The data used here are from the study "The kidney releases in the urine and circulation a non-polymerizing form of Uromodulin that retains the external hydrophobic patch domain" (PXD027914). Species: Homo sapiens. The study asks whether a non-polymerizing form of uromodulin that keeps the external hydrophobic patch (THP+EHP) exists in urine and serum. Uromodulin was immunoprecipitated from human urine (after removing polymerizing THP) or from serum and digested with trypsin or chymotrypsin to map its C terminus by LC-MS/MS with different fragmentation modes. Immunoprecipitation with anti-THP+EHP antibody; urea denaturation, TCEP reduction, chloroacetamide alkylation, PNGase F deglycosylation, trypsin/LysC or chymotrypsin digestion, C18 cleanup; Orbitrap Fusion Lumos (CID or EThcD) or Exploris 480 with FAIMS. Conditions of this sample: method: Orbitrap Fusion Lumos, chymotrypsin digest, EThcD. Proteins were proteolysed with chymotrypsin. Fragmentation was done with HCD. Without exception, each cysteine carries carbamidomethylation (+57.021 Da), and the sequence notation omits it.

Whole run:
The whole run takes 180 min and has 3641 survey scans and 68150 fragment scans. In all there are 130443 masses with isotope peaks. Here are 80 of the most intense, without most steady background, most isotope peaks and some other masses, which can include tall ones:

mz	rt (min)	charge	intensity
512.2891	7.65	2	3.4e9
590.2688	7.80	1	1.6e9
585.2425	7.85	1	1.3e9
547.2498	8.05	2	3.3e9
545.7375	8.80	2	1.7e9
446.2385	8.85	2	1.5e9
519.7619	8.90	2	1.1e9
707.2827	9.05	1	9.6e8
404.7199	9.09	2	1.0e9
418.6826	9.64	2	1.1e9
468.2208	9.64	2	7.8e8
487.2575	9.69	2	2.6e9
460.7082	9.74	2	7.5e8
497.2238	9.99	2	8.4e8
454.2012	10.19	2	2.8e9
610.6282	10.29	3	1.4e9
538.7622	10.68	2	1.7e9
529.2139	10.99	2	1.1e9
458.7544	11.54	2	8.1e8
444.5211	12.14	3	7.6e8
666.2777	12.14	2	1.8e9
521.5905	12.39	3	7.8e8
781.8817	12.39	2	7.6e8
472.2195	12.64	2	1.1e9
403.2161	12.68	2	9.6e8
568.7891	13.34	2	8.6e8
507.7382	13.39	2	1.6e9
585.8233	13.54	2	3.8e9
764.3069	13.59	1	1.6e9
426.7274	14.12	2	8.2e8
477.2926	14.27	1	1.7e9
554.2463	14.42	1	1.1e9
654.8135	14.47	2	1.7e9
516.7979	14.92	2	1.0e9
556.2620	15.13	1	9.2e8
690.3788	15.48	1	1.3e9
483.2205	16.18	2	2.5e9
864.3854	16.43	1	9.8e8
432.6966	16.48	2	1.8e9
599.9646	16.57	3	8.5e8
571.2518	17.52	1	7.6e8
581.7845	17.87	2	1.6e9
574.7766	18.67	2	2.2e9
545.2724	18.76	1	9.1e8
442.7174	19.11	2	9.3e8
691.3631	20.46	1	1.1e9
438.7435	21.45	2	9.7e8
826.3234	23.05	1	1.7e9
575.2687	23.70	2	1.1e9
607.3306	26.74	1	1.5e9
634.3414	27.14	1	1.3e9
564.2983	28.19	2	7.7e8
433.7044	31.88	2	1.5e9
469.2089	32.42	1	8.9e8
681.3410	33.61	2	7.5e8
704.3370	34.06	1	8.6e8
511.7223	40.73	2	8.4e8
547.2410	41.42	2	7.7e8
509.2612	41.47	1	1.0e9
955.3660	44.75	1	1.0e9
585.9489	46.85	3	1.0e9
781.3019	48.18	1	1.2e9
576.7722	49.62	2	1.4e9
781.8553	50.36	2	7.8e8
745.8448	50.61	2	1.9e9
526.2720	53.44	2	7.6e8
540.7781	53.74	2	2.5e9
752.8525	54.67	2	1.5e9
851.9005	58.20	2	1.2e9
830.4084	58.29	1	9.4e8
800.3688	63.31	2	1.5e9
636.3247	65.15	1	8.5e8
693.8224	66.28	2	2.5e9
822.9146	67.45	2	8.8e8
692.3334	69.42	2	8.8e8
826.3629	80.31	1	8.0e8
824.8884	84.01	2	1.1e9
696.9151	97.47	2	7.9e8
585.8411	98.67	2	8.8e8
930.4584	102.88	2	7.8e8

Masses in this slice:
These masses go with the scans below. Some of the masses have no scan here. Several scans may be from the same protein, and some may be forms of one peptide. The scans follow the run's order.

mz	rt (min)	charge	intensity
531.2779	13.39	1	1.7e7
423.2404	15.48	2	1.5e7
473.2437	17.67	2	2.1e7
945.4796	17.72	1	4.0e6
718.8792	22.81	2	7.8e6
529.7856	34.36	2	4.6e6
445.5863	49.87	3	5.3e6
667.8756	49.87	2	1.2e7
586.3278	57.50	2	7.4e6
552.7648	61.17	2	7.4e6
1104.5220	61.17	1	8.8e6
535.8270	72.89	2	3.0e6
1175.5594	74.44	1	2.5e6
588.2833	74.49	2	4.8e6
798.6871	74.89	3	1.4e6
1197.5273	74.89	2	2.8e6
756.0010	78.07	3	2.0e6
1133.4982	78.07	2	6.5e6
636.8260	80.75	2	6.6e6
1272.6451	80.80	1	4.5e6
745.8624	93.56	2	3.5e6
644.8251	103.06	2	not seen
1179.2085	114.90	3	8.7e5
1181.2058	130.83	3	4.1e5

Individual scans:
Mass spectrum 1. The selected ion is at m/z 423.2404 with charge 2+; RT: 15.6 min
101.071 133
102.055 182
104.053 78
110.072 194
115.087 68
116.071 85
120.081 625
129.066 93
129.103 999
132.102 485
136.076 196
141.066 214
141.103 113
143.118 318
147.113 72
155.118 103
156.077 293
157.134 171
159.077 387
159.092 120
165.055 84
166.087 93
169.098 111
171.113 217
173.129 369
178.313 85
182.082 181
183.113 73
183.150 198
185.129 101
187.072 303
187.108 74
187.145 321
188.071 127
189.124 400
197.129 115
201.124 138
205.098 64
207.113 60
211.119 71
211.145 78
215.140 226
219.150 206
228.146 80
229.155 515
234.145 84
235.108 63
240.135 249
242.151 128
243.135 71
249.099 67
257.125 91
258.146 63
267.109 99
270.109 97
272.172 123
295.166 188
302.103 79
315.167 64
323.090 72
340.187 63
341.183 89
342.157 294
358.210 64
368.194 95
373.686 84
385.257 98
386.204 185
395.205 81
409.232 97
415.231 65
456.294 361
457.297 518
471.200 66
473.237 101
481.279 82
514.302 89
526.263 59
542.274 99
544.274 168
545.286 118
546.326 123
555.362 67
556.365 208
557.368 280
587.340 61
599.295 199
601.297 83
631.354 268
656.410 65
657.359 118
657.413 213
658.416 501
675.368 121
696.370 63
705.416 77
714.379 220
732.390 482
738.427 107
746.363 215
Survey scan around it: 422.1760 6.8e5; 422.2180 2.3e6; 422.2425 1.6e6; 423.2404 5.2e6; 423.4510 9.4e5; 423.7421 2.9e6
Sequence: LGEKASAGL, 99%
Source protein: Complement C4-A (C4A, P0C0L4) (or a close relative)
Assignments: [(132.102, "y1"), (189.124, "y2"), (546.326, "y6"), (675.368, "y7"), (732.390, "y8"), (171.113, "b2"), (657.359, "b7"), (714.379, "b8"), (242.151, "y3-H2O"), (481.279, "b5-H2O"), (696.370, "b8-H2O"), (143.118, "a2"), (102.055, "imm. E")]

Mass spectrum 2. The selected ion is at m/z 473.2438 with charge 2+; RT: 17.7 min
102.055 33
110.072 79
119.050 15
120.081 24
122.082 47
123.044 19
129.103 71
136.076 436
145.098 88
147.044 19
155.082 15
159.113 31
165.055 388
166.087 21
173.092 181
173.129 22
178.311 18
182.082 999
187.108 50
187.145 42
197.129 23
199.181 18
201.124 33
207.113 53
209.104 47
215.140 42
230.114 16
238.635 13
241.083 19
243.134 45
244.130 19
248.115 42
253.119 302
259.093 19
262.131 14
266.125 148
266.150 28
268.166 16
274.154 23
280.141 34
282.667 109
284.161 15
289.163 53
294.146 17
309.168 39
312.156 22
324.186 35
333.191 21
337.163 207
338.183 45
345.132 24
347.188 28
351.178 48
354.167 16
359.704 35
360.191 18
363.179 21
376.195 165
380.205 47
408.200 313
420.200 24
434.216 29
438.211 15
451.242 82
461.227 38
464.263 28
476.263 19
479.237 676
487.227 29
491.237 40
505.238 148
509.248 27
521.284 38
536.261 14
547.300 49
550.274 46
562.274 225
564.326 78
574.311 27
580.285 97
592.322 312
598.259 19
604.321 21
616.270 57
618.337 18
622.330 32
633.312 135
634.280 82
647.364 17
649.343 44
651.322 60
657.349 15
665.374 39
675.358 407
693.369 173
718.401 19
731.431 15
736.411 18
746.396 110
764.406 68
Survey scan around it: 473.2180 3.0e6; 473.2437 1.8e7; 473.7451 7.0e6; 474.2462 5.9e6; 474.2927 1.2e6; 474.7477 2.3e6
Sequence: GAHAAAITAY, 99%
Source protein: Complement C4-A (C4A, P0C0L4) (or a close relative)
Assignments: [(182.082, "y1"), (253.119, "y2"), (354.167, "y3"), (266.125, "b3"), (337.163, "b4"), (408.200, "b5"), (479.237, "b6"), (592.322, "b7"), (693.369, "b8"), (347.188, "b8^2+"), (764.406, "b9"), (248.115, "b3-H2O"), (461.227, "b6-H2O"), (574.311, "b7-H2O"), (675.358, "b8-H2O"), (338.183, "b8-H2O^2+"), (746.396, "b9-H2O"), (309.168, "a4"), (380.205, "a5"), (451.242, "a6"), (564.326, "a7"), (665.374, "a8"), (736.411, "a9"), (145.098, "int TA-CO"), (155.082, "int TA-H2O"), (173.092, "int TA"), (187.145, "int IT-CO"), (197.129, "int IT-H2O"), (209.104, "int AH"), (215.140, "int IT"), (280.141, "int AHA"), (351.178, "int AHAA"), (110.072, "imm. H"), (136.076, "imm. Y")]

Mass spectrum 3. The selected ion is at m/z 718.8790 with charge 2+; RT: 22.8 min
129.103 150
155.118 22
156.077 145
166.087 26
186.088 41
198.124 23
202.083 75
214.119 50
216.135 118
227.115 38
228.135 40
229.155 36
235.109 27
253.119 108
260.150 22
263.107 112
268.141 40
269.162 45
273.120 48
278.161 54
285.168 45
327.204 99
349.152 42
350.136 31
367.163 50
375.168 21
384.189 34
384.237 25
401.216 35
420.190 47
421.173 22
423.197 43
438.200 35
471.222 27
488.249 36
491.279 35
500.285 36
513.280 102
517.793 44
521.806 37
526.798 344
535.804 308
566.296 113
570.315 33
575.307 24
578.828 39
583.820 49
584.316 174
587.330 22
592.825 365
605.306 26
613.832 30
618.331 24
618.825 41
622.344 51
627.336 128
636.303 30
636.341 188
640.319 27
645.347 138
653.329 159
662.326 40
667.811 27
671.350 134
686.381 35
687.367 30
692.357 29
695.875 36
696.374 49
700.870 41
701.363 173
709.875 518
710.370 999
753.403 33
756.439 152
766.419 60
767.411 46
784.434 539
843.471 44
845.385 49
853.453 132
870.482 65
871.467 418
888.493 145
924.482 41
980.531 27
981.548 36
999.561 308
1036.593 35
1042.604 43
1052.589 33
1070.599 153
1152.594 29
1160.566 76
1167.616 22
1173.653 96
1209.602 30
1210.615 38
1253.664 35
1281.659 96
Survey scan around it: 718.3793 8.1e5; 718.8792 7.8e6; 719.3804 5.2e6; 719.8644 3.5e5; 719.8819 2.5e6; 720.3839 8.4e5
Sequence: QRVEASISKANSF, 99%
Source protein: Complement C4-A (C4A, P0C0L4)
Assignments: [(166.087, "y1"), (253.119, "y2"), (367.163, "y3"), (438.200, "y4"), (566.296, "y5"), (653.329, "y6"), (766.419, "y7"), (924.482, "y9"), (1152.594, "y11"), (285.168, "b2"), (384.237, "b3"), (513.280, "b4"), (584.316, "b5"), (671.350, "b6"), (784.434, "b7"), (871.467, "b8"), (999.561, "b9"), (500.285, "b9^2+"), (1070.599, "b10"), (535.804, "b10^2+"), (592.825, "b11^2+"), (636.341, "b12^2+"), (235.109, "y2-H2O"), (349.152, "y3-H2O"), (350.136, "y3-NH3"), (420.190, "y4-H2O"), (421.173, "y4-NH3"), (636.303, "y6-NH3"), (268.141, "b2-NH3"), (767.411, "b7-NH3"), (981.548, "b9-H2O"), (491.279, "b9-H2O^2+"), (1052.589, "b10-H2O"), (526.798, "b10-H2O^2+"), (1167.616, "b11-NH3"), (583.820, "b11-H2O^2+"), (1253.664, "b12-H2O"), (627.336, "b12-H2O^2+"), (756.439, "a7"), (843.471, "a8"), (1042.604, "a10"), (709.875, "parent-H2O^2+"), (710.370, "parent-NH3^2+"), (186.088, "int AN"), (198.124, "int SK-H2O"), (202.083, "int NS"), (216.135, "int SK"), (273.120, "int ANS"), (401.216, "int SKAN")]

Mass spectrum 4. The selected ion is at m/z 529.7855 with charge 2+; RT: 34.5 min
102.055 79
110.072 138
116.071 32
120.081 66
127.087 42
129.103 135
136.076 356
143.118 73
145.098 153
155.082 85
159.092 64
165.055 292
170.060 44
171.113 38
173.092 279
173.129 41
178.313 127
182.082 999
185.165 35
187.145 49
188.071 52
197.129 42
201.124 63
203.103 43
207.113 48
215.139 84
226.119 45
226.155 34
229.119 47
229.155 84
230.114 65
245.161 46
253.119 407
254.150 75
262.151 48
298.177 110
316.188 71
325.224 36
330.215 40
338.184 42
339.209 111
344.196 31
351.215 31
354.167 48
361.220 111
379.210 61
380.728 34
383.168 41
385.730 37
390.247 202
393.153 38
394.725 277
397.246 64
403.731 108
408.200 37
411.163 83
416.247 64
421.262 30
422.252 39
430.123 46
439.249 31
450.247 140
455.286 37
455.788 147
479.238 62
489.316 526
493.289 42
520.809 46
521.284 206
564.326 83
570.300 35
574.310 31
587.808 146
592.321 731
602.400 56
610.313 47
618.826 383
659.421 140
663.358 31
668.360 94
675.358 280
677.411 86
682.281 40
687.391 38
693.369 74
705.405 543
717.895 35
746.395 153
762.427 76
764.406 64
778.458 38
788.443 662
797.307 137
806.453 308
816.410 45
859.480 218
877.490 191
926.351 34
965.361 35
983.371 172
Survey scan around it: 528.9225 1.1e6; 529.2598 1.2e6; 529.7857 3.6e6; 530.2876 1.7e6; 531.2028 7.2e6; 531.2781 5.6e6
Relative to scan 2, the neutral mass is about 113.08 Da heavier. Shared peaks include scan 2's y1, y2 and y3. Moved by the same mass: scan 2's b3 to 379.210 (b4 here), b4 to 450.247 (b5 here), b5 to 521.284 (b6 here), b6 to 592.321 (b7 here), b7 to 705.405 (b8 here).
Sequence: LGAHAAAITAY, 99%
Source protein: Complement C4-A (C4A, P0C0L4) (or a close relative)
Assignments: [(182.082, "y1"), (253.119, "y2"), (354.167, "y3"), (171.113, "b2"), (379.210, "b4"), (450.247, "b5"), (521.284, "b6"), (592.321, "b7"), (705.405, "b8"), (806.453, "b9"), (403.731, "b9^2+"), (877.490, "b10"), (439.249, "b10^2+"), (574.310, "b7-H2O"), (687.391, "b8-H2O"), (788.443, "b9-H2O"), (394.725, "b9-H2O^2+"), (859.480, "b10-H2O"), (143.118, "a2"), (351.215, "a4"), (422.252, "a5"), (493.289, "a6"), (564.326, "a7"), (677.411, "a8"), (778.458, "a9"), (145.098, "int TA-CO"), (155.082, "int TA-H2O"), (173.092, "int TA"), (187.145, "int IT-CO"), (197.129, "int IT-H2O"), (215.139, "int IT"), (110.072, "imm. H"), (136.076, "imm. Y")]

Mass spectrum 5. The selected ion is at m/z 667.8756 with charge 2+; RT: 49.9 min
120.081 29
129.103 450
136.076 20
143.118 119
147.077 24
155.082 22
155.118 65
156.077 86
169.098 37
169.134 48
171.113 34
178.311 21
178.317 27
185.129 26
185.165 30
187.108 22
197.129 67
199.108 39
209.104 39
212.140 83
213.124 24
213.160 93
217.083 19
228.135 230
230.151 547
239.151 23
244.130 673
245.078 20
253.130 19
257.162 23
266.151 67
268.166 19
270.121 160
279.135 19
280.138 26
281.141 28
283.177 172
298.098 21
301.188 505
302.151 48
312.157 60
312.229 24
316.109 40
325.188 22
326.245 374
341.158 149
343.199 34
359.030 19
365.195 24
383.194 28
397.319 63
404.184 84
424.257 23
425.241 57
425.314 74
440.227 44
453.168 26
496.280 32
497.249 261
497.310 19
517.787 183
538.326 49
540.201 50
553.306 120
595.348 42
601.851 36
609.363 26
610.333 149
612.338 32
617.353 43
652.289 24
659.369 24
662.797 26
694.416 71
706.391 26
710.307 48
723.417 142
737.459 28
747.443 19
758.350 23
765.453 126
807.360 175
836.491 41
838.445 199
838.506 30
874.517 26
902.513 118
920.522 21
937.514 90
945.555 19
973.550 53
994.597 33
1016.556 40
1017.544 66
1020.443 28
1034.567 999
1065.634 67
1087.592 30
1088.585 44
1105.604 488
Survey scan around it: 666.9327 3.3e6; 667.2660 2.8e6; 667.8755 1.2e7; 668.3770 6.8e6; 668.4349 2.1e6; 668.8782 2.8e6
Sequence: TKAPVDLLGVAHN, 99%
Source protein: Complement C4-A (C4A, P0C0L4)
Assignments: [(270.121, "y2"), (341.158, "y3"), (440.227, "y4"), (497.249, "y5"), (610.333, "y6"), (723.417, "y7"), (838.445, "y8"), (937.514, "y9"), (1034.567, "y10"), (517.787, "y10^2+"), (1105.604, "y11"), (553.306, "y11^2+"), (617.353, "y12^2+"), (230.151, "b2"), (301.188, "b3"), (497.310, "b5"), (612.338, "b6"), (838.506, "b8"), (994.597, "b10"), (1065.634, "b11"), (601.851, "b12^2+"), (706.391, "y7-NH3"), (1016.556, "y10-H2O"), (1017.544, "y10-NH3"), (1087.592, "y11-H2O"), (1088.585, "y11-NH3"), (212.140, "b2-H2O"), (213.124, "b2-NH3"), (283.177, "b3-H2O"), (659.369, "parent-NH3^2+"), (143.118, "int LG-CO"), (169.098, "int AP"), (169.134, "int PV-CO"), (171.113, "int LG"), (197.129, "int PV"), (209.104, "int AH"), (228.135, "int GVA"), (268.166, "int APV"), (312.157, "int PVD"), (365.195, "int GVAH"), (383.194, "int APVD"), (425.241, "int PVDL"), (538.326, "int PVDLL"), (595.348, "int PVDLLG")]

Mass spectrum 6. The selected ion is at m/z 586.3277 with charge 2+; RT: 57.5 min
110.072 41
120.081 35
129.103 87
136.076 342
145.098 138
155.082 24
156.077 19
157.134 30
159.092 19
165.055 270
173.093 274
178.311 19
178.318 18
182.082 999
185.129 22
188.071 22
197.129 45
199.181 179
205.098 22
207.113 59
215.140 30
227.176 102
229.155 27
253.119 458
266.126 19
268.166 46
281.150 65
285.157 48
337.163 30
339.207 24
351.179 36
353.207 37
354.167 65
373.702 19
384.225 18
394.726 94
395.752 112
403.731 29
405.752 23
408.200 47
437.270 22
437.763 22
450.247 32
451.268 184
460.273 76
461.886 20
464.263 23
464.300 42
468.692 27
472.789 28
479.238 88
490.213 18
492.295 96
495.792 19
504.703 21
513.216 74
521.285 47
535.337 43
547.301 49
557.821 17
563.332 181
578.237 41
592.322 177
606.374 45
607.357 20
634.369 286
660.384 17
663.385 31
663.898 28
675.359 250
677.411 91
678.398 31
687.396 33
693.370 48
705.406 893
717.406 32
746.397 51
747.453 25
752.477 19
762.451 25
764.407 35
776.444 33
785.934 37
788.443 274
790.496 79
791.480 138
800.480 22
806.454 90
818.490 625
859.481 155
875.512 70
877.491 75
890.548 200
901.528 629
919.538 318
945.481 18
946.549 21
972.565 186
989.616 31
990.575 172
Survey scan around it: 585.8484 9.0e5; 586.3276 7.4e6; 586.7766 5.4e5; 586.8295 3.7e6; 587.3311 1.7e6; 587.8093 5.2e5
Compared with scan 4, this peptide measures about 113.08 Da heavier. The peaks in common include that scan's y1, y2 and y3. Moved by the same mass: that scan's b4 to 492.295 (b5 here), b5 to 563.332 (b6 here), b6 to 634.369 (b7 here), b7 to 705.406 (b8 here), b8 to 818.490 (b9 here).
Sequence: LLGAHAAAITAY, 99%
Source protein: Complement C4-A (C4A, P0C0L4) (or a close relative)
Assignments: [(182.082, "y1"), (253.119, "y2"), (354.167, "y3"), (945.481, "y10"), (227.176, "b2"), (492.295, "b5"), (563.332, "b6"), (634.369, "b7"), (705.406, "b8"), (353.207, "b8^2+"), (818.490, "b9"), (919.538, "b10"), (460.273, "b10^2+"), (990.575, "b11"), (495.792, "b11^2+"), (687.396, "b8-H2O"), (800.480, "b9-H2O"), (901.528, "b10-H2O"), (451.268, "b10-H2O^2+"), (972.565, "b11-H2O"), (199.181, "a2"), (464.300, "a5"), (535.337, "a6"), (606.374, "a7"), (677.411, "a8"), (790.496, "a9"), (145.098, "int TA-CO"), (155.082, "int TA-H2O"), (157.134, "int AI-CO"), (173.093, "int TA"), (185.129, "int AI"), (197.129, "int IT-H2O"), (215.140, "int IT"), (266.126, "int GAH"), (337.163, "int GAHA"), (351.179, "int AHAA"), (110.072, "imm. H"), (136.076, "imm. Y")]

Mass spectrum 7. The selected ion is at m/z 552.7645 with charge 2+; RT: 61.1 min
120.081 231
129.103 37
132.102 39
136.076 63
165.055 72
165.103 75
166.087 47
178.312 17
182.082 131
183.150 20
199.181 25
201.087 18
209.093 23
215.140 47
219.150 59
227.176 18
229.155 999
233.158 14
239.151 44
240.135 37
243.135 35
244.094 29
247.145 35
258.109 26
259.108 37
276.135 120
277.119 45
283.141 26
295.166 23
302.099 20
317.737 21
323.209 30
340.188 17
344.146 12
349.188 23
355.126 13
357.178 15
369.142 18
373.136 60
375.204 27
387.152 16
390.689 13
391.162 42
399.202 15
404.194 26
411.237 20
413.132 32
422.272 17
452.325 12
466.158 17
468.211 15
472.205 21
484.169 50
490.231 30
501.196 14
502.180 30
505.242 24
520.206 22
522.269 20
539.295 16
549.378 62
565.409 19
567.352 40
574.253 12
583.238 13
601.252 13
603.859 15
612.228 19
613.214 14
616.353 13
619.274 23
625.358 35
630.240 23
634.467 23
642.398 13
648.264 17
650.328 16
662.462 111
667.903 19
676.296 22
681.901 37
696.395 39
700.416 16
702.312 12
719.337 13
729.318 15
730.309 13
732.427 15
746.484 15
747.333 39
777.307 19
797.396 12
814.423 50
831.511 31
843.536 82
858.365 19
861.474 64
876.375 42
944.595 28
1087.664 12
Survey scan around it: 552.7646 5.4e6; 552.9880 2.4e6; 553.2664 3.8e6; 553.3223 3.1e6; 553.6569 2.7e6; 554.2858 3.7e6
Sequence: VFQDEGAEPL, 99%
Source protein: Complement C4-A (C4A, P0C0L4) (or a close relative)
Assignments: [(132.102, "y1"), (229.155, "y2"), (247.145, "b2"), (375.204, "b3"), (490.231, "b4"), (619.274, "b5"), (676.296, "b6"), (747.333, "b7"), (876.375, "b8"), (340.188, "y3-H2O"), (729.318, "b7-H2O"), (730.309, "b7-NH3"), (858.365, "b8-H2O"), (219.150, "a2"), (719.337, "a7"), (258.109, "int EGA"), (302.099, "int DEG"), (355.126, "int QDE-H2O"), (373.136, "int QDE"), (387.152, "int EGAE"), (391.162, "int FQD"), (520.206, "int FQDE"), (120.081, "imm. F")]

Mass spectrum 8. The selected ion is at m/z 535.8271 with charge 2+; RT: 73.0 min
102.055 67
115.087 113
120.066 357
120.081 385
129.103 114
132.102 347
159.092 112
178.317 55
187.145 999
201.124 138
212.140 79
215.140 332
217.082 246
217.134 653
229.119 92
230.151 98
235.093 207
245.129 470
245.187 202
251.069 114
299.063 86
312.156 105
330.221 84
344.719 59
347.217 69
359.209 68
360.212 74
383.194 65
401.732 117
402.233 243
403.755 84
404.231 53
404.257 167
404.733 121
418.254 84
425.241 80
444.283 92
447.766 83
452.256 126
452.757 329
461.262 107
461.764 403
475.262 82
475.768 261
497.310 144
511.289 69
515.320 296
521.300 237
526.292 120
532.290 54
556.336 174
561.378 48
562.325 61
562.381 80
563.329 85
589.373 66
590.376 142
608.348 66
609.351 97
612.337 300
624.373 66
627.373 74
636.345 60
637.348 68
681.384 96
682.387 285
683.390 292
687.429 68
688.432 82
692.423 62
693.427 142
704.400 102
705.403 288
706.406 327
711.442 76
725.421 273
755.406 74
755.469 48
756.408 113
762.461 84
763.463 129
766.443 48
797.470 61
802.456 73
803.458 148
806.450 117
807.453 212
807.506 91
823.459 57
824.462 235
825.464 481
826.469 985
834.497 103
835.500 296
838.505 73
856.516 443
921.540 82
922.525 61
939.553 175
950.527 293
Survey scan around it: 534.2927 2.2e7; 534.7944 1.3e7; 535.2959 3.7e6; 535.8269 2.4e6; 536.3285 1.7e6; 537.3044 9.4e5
Sequence: TLTKAPVDLL, 99%
Source protein: Complement C4-A (C4A, P0C0L4)
Assignments: [(132.102, "y1"), (245.187, "y2"), (360.212, "y3"), (556.336, "y5"), (627.373, "y6"), (755.469, "y7"), (856.516, "y8"), (215.140, "b2"), (444.283, "b4"), (515.320, "b5"), (711.442, "b7"), (826.469, "b8"), (939.553, "b9"), (838.505, "y8-H2O"), (497.310, "b5-H2O"), (693.427, "b7-H2O"), (347.217, "b7-H2O^2+"), (404.733, "b8-H2O^2+"), (921.540, "b9-H2O"), (922.525, "b9-NH3"), (461.764, "b9-NH3^2+"), (187.145, "a2"), (312.156, "int PVD"), (383.194, "int APVD"), (425.241, "int PVDL")]

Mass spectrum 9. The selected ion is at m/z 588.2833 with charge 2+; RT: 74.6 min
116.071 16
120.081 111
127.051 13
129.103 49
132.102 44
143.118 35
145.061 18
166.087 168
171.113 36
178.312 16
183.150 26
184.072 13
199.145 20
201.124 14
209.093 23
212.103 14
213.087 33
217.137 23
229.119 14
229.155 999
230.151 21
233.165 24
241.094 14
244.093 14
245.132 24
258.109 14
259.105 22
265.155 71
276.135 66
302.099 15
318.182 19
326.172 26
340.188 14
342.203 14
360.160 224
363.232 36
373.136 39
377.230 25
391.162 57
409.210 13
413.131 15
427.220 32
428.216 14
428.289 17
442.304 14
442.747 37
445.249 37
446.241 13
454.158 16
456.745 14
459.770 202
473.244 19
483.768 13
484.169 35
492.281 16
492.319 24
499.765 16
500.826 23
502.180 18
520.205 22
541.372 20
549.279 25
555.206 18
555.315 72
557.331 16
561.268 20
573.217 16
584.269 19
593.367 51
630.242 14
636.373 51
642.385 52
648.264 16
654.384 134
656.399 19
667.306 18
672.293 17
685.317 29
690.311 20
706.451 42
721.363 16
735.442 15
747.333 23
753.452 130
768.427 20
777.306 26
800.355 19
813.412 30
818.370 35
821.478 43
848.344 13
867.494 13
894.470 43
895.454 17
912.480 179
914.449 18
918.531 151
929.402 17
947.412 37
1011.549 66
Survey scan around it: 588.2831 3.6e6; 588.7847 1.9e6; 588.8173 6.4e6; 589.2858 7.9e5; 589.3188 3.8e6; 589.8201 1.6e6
Relative to scan 7, this peptide measures about 71.04 Da heavier. The peaks in common include scan 7's y1 and y2. Moved by the same mass: that scan's b2 to 318.182 (b3 here), b3 to 446.241 (b4 here), b4 to 561.268 (b5 here), b5 to 690.311 (b6 here), b6 to 747.333 (b7 here).
Sequence: AVFQDEGAEPL, 99%
Source protein: Complement C4-A (C4A, P0C0L4) (or a close relative)
Assignments: [(132.102, "y1"), (229.155, "y2"), (171.113, "b2"), (318.182, "b3"), (446.241, "b4"), (561.268, "b5"), (690.311, "b6"), (747.333, "b7"), (818.370, "b8"), (947.412, "b9"), (340.188, "y3-H2O"), (800.355, "b8-H2O"), (929.402, "b9-H2O"), (143.118, "a2"), (258.109, "int EGA"), (302.099, "int DEG"), (373.136, "int QDE"), (391.162, "int FQD"), (520.205, "int FQDE"), (120.081, "imm. F")]

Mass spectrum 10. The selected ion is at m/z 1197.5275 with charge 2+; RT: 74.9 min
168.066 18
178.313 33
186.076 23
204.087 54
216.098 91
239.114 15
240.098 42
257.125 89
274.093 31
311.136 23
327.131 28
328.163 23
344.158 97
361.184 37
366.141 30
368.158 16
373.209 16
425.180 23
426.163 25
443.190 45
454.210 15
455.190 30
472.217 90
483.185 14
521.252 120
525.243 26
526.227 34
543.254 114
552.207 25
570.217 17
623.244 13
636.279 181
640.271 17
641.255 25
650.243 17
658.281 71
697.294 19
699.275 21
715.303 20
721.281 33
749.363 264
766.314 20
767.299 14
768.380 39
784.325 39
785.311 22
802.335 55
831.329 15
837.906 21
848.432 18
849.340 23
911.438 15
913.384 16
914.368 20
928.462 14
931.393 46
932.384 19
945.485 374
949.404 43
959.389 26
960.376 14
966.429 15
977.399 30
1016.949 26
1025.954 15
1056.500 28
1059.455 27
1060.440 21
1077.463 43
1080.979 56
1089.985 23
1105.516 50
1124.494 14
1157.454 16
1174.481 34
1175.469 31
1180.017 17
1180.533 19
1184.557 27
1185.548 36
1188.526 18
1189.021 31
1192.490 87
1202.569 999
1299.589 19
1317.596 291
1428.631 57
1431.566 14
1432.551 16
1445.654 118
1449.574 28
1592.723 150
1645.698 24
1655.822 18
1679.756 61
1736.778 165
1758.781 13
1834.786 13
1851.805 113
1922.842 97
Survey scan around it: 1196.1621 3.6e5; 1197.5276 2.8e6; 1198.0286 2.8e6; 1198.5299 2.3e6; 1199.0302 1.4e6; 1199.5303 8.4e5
Sequence: SQQQADGSFQDPCPVLDRSMQ, 98%
Source protein: Complement C4-A (C4A, P0C0L4)
Assignments: [(521.252, "y4"), (636.279, "y5"), (749.363, "y6"), (848.432, "y7"), (945.485, "y8"), (1105.516, "y9"), (1202.569, "y10"), (1317.596, "y11"), (1445.654, "y12"), (1592.723, "y13"), (1679.756, "y14"), (1736.778, "y15"), (1851.805, "y16"), (1922.842, "y17"), (1025.954, "y18^2+"), (1089.985, "y19^2+"), (216.098, "b2"), (344.158, "b3"), (472.217, "b4"), (543.254, "b5"), (658.281, "b6"), (715.303, "b7"), (802.335, "b8"), (949.404, "b9"), (1077.463, "b10"), (1192.490, "b11"), (1449.574, "b13"), (1645.698, "b15"), (1758.781, "b16"), (1124.494, "b20^2+"), (928.462, "y8-NH3"), (1184.557, "y10-H2O"), (1185.548, "y10-NH3"), (1299.589, "y11-H2O"), (1428.631, "y12-NH3"), (1834.786, "y16-NH3"), (1016.949, "y18-H2O^2+"), (1080.979, "y19-H2O^2+"), (327.131, "b3-NH3"), (454.210, "b4-H2O"), (455.190, "b4-NH3"), (525.243, "b5-H2O"), (526.227, "b5-NH3"), (640.271, "b6-H2O"), (641.255, "b6-NH3"), (697.294, "b7-H2O"), (784.325, "b8-H2O"), (785.311, "b8-NH3"), (931.393, "b9-H2O"), (932.384, "b9-NH3"), (1059.455, "b10-H2O"), (1060.440, "b10-NH3"), (1174.481, "b11-H2O"), (1175.469, "b11-NH3"), (1431.566, "b13-H2O"), (1432.551, "b13-NH3"), (1188.526, "parent-H2O^2+"), (1189.021, "parent-NH3^2+"), (257.125, "int QQ"), (328.163, "int QQA"), (443.190, "int QQAD")]

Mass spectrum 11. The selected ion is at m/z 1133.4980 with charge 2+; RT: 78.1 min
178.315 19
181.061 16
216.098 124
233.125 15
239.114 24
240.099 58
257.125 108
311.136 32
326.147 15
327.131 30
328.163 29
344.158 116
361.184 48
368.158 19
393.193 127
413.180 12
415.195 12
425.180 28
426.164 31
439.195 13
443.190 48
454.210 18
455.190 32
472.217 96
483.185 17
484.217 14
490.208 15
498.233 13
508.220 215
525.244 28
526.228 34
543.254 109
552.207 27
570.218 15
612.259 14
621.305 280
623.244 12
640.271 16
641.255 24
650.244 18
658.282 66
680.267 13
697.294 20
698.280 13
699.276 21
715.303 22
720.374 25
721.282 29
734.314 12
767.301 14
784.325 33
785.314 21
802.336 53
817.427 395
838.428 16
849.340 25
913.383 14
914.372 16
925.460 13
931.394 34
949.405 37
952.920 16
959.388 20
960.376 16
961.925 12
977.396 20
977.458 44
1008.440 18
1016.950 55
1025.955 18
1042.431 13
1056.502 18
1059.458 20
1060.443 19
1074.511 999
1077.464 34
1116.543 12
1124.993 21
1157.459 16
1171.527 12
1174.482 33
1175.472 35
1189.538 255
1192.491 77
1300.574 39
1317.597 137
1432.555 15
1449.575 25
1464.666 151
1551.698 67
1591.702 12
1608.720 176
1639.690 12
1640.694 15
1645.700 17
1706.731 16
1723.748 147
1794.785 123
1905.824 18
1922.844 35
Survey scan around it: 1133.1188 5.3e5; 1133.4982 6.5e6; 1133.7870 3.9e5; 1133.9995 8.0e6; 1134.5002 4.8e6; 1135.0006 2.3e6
Against scan 10, this peptide measures about 128.06 Da lighter. Shared peaks include scan 10's b6, b7, b8, b9, b10, b11, b13 and b15. Shifted by that mass: scan 10's y4 to 393.193 (y3 here), y5 to 508.220 (y4 here), y6 to 621.305 (y5 here), y7 to 720.374 (y6 here), y8 to 817.427 (y7 here).
Sequence: SQQQADGSFQDPCPVLDRSM, 99%
Source protein: Complement C4-A (C4A, P0C0L4)
Assignments: [(393.193, "y3"), (508.220, "y4"), (621.305, "y5"), (720.374, "y6"), (817.427, "y7"), (977.458, "y8"), (1074.511, "y9"), (1189.538, "y10"), (1317.597, "y11"), (1464.666, "y12"), (1551.698, "y13"), (1608.720, "y14"), (1723.748, "y15"), (1794.785, "y16"), (1922.844, "y17"), (961.925, "y17^2+"), (1025.955, "y18^2+"), (216.098, "b2"), (344.158, "b3"), (472.217, "b4"), (543.254, "b5"), (658.282, "b6"), (715.303, "b7"), (802.336, "b8"), (949.405, "b9"), (1077.464, "b10"), (1192.491, "b11"), (1449.575, "b13"), (1645.700, "b15"), (490.208, "y4-H2O"), (1056.502, "y9-H2O"), (1171.527, "y10-H2O"), (1300.574, "y11-NH3"), (1591.702, "y14-NH3"), (1706.731, "y15-NH3"), (1905.824, "y17-NH3"), (952.920, "y17-H2O^2+"), (1016.950, "y18-H2O^2+"), (326.147, "b3-H2O"), (327.131, "b3-NH3"), (454.210, "b4-H2O"), (455.190, "b4-NH3"), (525.244, "b5-H2O"), (526.228, "b5-NH3"), (640.271, "b6-H2O"), (641.255, "b6-NH3"), (697.294, "b7-H2O"), (698.280, "b7-NH3"), (784.325, "b8-H2O"), (785.314, "b8-NH3"), (931.394, "b9-H2O"), (1059.458, "b10-H2O"), (1060.443, "b10-NH3"), (1174.482, "b11-H2O"), (1175.472, "b11-NH3"), (1432.555, "b13-NH3"), (1124.993, "parent-NH3^2+"), (257.125, "int QQ"), (328.163, "int QQA"), (443.190, "int QQAD")]

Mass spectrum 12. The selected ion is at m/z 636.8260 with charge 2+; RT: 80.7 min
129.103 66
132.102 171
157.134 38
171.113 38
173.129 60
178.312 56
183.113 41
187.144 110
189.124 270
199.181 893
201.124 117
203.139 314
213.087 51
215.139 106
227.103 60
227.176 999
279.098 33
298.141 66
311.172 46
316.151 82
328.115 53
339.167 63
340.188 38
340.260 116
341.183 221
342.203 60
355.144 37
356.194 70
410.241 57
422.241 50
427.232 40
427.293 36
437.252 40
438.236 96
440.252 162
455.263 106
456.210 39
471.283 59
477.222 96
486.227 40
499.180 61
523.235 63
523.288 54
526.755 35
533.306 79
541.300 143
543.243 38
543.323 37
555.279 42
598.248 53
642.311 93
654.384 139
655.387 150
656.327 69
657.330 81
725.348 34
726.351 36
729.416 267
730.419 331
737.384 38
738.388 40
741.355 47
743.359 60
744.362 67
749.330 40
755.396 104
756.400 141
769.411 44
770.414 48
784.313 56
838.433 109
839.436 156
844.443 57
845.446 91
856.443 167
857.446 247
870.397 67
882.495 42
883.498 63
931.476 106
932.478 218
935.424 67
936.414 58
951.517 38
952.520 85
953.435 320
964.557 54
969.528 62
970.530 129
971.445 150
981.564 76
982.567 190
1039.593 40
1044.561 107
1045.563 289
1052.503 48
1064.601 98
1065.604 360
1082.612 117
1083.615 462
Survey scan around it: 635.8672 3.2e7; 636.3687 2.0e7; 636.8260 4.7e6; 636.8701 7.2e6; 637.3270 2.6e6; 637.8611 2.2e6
Sequence: QGGLVGNDETVAL, 90%
Source protein: Complement C4-A (C4A, P0C0L4) (or a close relative)
Assignments: [(132.102, "y1"), (203.139, "y2"), (356.194, "b4"), (455.263, "b5"), (741.355, "b8"), (870.397, "b9"), (971.445, "b10"), (743.359, "y7-H2O"), (339.167, "b4-NH3"), (437.252, "b5-H2O"), (438.236, "b5-NH3"), (953.435, "b10-H2O"), (1052.503, "b11-H2O")]

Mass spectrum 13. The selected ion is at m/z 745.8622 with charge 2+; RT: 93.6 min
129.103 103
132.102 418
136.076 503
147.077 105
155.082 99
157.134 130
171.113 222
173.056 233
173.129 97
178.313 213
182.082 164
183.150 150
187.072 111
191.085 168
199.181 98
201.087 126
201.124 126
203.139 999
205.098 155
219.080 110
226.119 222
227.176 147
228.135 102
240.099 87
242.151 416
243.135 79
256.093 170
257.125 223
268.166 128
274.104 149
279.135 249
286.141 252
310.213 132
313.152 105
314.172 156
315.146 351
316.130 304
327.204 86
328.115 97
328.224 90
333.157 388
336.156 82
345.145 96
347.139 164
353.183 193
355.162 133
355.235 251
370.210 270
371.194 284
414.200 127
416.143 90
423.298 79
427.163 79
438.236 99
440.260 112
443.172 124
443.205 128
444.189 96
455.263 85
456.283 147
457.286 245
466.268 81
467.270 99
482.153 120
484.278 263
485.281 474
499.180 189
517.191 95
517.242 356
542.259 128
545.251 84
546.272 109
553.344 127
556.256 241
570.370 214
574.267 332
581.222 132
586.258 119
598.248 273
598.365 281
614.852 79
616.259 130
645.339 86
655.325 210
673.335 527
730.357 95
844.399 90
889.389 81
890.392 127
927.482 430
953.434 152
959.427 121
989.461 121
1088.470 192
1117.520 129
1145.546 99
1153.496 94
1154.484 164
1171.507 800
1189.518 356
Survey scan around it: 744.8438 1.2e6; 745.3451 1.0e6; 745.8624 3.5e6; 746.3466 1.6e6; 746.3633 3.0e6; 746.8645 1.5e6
Compared with scan 12, the neutral mass is about 218.07 Da heavier. Shared peaks include scan 12's y1 and y2. Moved by the same mass: scan 12's b4 to 574.267 (b6 here), b5 to 673.335 (b7 here), b8 to 959.427 (b10 here), b9 to 1088.470 (b11 here), b10 to 1189.518 (b12 here).
Sequence: SMQGGLVGNDETVAL, 99%
Source protein: Complement C4-A (C4A, P0C0L4) (or a close relative)
Assignments: [(132.102, "y1"), (203.139, "y2"), (219.080, "b2"), (347.139, "b3"), (574.267, "b6"), (673.335, "b7"), (730.357, "b8"), (844.399, "b9"), (959.427, "b10"), (1088.470, "b11"), (1189.518, "b12"), (443.172, "b5-H2O"), (556.256, "b6-H2O"), (655.325, "b7-H2O"), (1171.507, "b12-H2O"), (191.085, "a2"), (546.272, "a6"), (645.339, "a7"), (228.135, "int GGL"), (327.204, "int GGLV"), (416.143, "int GNDE")]

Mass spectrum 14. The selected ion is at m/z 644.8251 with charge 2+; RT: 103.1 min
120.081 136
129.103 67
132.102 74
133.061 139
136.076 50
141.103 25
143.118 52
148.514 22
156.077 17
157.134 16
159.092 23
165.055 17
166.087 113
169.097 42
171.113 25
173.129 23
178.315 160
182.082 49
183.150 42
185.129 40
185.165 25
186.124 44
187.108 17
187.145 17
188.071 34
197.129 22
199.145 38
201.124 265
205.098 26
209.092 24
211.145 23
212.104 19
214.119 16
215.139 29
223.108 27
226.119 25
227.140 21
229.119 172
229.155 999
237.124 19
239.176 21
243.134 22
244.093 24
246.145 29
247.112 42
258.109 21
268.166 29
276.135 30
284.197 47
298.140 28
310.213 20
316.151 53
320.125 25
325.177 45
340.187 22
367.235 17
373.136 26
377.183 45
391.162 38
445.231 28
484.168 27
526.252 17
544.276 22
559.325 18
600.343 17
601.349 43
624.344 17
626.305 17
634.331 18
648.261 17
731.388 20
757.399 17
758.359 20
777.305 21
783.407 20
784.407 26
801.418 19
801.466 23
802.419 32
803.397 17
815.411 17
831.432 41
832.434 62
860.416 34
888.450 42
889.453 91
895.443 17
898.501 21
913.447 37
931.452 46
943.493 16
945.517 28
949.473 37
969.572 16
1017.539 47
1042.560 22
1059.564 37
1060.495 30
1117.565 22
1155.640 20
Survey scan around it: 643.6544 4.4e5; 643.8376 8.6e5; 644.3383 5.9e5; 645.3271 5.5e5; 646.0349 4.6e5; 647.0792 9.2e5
Relative to scan 9, this peptide measures about 113.08 Da heavier. Recurring here: that scan's y1 and y2. Shifted by that mass: scan 9's b2 to 284.197 (b3 here), b4 to 559.325 (b5 here), b6 to 803.397 (b7 here), b7 to 860.416 (b8 here), b8 to 931.452 (b9 here).
Sequence: LAVFQDEGAEPL, 99%
Source protein: Complement C4-A (C4A, P0C0L4) (or a close relative)
Assignments: [(132.102, "y1"), (229.155, "y2"), (185.129, "b2"), (284.197, "b3"), (559.325, "b5"), (803.397, "b7"), (860.416, "b8"), (931.452, "b9"), (1060.495, "b10"), (211.145, "y2-H2O"), (340.187, "y3-H2O"), (913.447, "b9-H2O"), (157.134, "a2"), (258.109, "int EGA"), (298.140, "int AEP"), (373.136, "int QDE"), (391.162, "int FQD"), (120.081, "imm. F")]

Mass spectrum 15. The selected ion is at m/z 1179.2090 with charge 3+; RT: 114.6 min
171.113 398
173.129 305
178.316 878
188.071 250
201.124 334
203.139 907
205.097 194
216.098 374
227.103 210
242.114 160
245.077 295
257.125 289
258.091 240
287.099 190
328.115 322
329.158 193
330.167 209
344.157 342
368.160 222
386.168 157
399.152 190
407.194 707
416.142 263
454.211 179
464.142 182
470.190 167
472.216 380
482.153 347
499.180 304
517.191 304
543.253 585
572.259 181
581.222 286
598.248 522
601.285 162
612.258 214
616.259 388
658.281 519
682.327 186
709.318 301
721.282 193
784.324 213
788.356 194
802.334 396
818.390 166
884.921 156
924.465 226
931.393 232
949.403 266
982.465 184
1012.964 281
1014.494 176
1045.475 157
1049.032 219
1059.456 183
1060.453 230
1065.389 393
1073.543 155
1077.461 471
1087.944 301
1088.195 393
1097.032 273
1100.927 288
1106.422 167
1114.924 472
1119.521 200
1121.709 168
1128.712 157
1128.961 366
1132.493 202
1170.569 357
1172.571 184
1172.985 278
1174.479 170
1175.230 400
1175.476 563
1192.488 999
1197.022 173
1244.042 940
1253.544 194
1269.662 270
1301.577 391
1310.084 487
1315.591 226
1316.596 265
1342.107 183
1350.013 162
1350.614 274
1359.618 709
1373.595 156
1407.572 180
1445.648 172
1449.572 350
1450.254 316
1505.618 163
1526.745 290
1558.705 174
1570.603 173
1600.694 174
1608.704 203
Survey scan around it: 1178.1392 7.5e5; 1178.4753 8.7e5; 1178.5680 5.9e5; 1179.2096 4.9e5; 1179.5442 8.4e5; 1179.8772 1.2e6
Against scan 10, the neutral mass is about 1141.56 Da heavier. Shared peaks include scan 10's b4, b5, b6, b8, b9, b10, b11 and b13.
Sequence: SQQQADGSFQDPCPVLDRSM[+15.9949]QGGLVGNDETVAL, 90%
Source protein: Complement C4-A (C4A, P0C0L4)
Assignments: [(203.139, "y2"), (818.390, "y8"), (1172.571, "y22^2+"), (216.098, "b2"), (344.157, "b3"), (472.216, "b4"), (543.253, "b5"), (658.281, "b6"), (802.334, "b8"), (949.403, "b9"), (1077.461, "b10"), (1192.488, "b11"), (1449.572, "b13"), (1132.493, "b20^2+"), (1253.544, "b23^2+"), (1310.084, "b24^2+"), (1359.618, "b25^2+"), (784.324, "b8-H2O"), (931.393, "b9-H2O"), (1059.456, "b10-H2O"), (1174.479, "b11-H2O"), (1301.577, "b24-NH3^2+"), (1350.614, "b25-H2O^2+"), (1608.704, "b30-H2O^2+"), (287.099, "int GND"), (330.167, "int ETV"), (386.168, "int VGND"), (416.142, "int GNDE"), (454.211, "int PCPV"), (682.327, "int PCPVLD"), (1060.453, "b10-H2O isotope")]

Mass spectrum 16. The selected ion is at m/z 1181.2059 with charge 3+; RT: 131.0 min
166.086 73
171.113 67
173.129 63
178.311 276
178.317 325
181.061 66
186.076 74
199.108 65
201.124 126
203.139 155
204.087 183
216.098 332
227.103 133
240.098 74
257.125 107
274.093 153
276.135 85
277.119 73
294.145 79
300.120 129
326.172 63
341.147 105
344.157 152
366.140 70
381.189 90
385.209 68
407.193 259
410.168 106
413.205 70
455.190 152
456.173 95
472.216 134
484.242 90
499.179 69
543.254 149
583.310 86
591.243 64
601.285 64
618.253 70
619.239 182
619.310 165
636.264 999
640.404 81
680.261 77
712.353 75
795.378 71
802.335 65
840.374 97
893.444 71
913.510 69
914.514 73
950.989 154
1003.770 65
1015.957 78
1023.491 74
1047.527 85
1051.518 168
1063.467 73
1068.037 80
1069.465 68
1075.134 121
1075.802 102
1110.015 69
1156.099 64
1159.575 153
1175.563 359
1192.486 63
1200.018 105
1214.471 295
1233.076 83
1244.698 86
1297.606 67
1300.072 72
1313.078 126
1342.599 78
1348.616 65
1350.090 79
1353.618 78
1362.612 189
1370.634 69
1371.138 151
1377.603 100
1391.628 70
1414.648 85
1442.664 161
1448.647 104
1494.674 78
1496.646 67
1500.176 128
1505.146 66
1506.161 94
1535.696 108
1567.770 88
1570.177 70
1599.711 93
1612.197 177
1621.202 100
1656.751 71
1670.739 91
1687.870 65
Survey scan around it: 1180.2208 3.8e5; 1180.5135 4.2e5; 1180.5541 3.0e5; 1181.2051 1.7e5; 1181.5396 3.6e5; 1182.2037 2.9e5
Sequence: SQQQADGSFQDPCPVLDRSMQGGLVGNDETVAL with a sodium ion in place of a proton (+21.982 Da) (unlocalised), 40% or something else, 60%
Source protein: Complement C4-A (C4A, P0C0L4), if the peptide is right
Assignments: [(203.139, "y2"), (1175.563, "y22^2+"), (1233.076, "y23^2+"), (1370.634, "y25^2+"), (1442.664, "y27^2+"), (1500.176, "y28^2+"), (1535.696, "y29^2+"), (216.098, "b2"), (344.157, "b3"), (472.216, "b4"), (543.254, "b5"), (802.335, "b8"), (1192.486, "b11"), (1313.078, "b24^2+"), (1362.612, "b25^2+"), (1570.177, "b29^2+"), (455.190, "b4-NH3"), (1353.618, "b25-H2O^2+"), (1496.646, "b28-H2O^2+"), (1612.197, "b30-NH3^2+"), (341.147, "int QDP"), (1371.138, "y25^2+ isotope")]

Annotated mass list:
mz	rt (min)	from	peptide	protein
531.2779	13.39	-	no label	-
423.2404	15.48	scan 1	LGEKASAGL	C4A (or a close relative)
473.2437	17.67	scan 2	GAHAAAITAY	C4A (or a close relative)
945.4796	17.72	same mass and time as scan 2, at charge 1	GAHAAAITAY	C4A (or a close relative)
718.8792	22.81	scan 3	QRVEASISKANSF	C4A
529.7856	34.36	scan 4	LGAHAAAITAY	C4A (or a close relative)
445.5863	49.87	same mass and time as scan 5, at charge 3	TKAPVDLLGVAHN	C4A
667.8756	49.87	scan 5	TKAPVDLLGVAHN	C4A
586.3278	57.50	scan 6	LLGAHAAAITAY	C4A (or a close relative)
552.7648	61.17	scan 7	VFQDEGAEPL	C4A (or a close relative)
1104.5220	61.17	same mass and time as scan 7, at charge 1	VFQDEGAEPL	C4A (or a close relative)
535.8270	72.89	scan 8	TLTKAPVDLL	C4A
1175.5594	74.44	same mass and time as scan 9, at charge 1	AVFQDEGAEPL	C4A (or a close relative)
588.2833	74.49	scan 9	AVFQDEGAEPL	C4A (or a close relative)
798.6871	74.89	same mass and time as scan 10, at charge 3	SQQQADGSFQDPCPVLDRSMQ	C4A
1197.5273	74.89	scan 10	SQQQADGSFQDPCPVLDRSMQ	C4A
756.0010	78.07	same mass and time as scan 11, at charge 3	SQQQADGSFQDPCPVLDRSM	C4A
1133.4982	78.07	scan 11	SQQQADGSFQDPCPVLDRSM	C4A
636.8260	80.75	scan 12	QGGLVGNDETVAL	C4A (or a close relative)
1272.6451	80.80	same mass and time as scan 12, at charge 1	QGGLVGNDETVAL	C4A (or a close relative)
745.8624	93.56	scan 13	SMQGGLVGNDETVAL	C4A (or a close relative)
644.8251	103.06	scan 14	LAVFQDEGAEPL	C4A (or a close relative)
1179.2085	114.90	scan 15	SQQQADGSFQDPCPVLDRSM[+15.9949]QGGLVGNDETVAL	C4A
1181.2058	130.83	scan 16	SQQQADGSFQDPCPVLDRSMQGGLVGNDETVAL + a sodium ion in place of a proton (+21.982 Da) (site open) (only a guess)	C4A, if the peptide is right

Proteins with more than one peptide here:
- Scans 1, 2, 3, 4, 5, 6, 7, 8, 9, 10, 11, 12, 13, 14 and 15: 15 peptides of Complement C4-A (C4A, P0C0L4). These scans cover residues 1109-1141, 1153-1164, 1166-1198 and 1201-1215 of its 1744 residues. 9 of the peptides could also come from a close relative. Scan 16 may belong here too.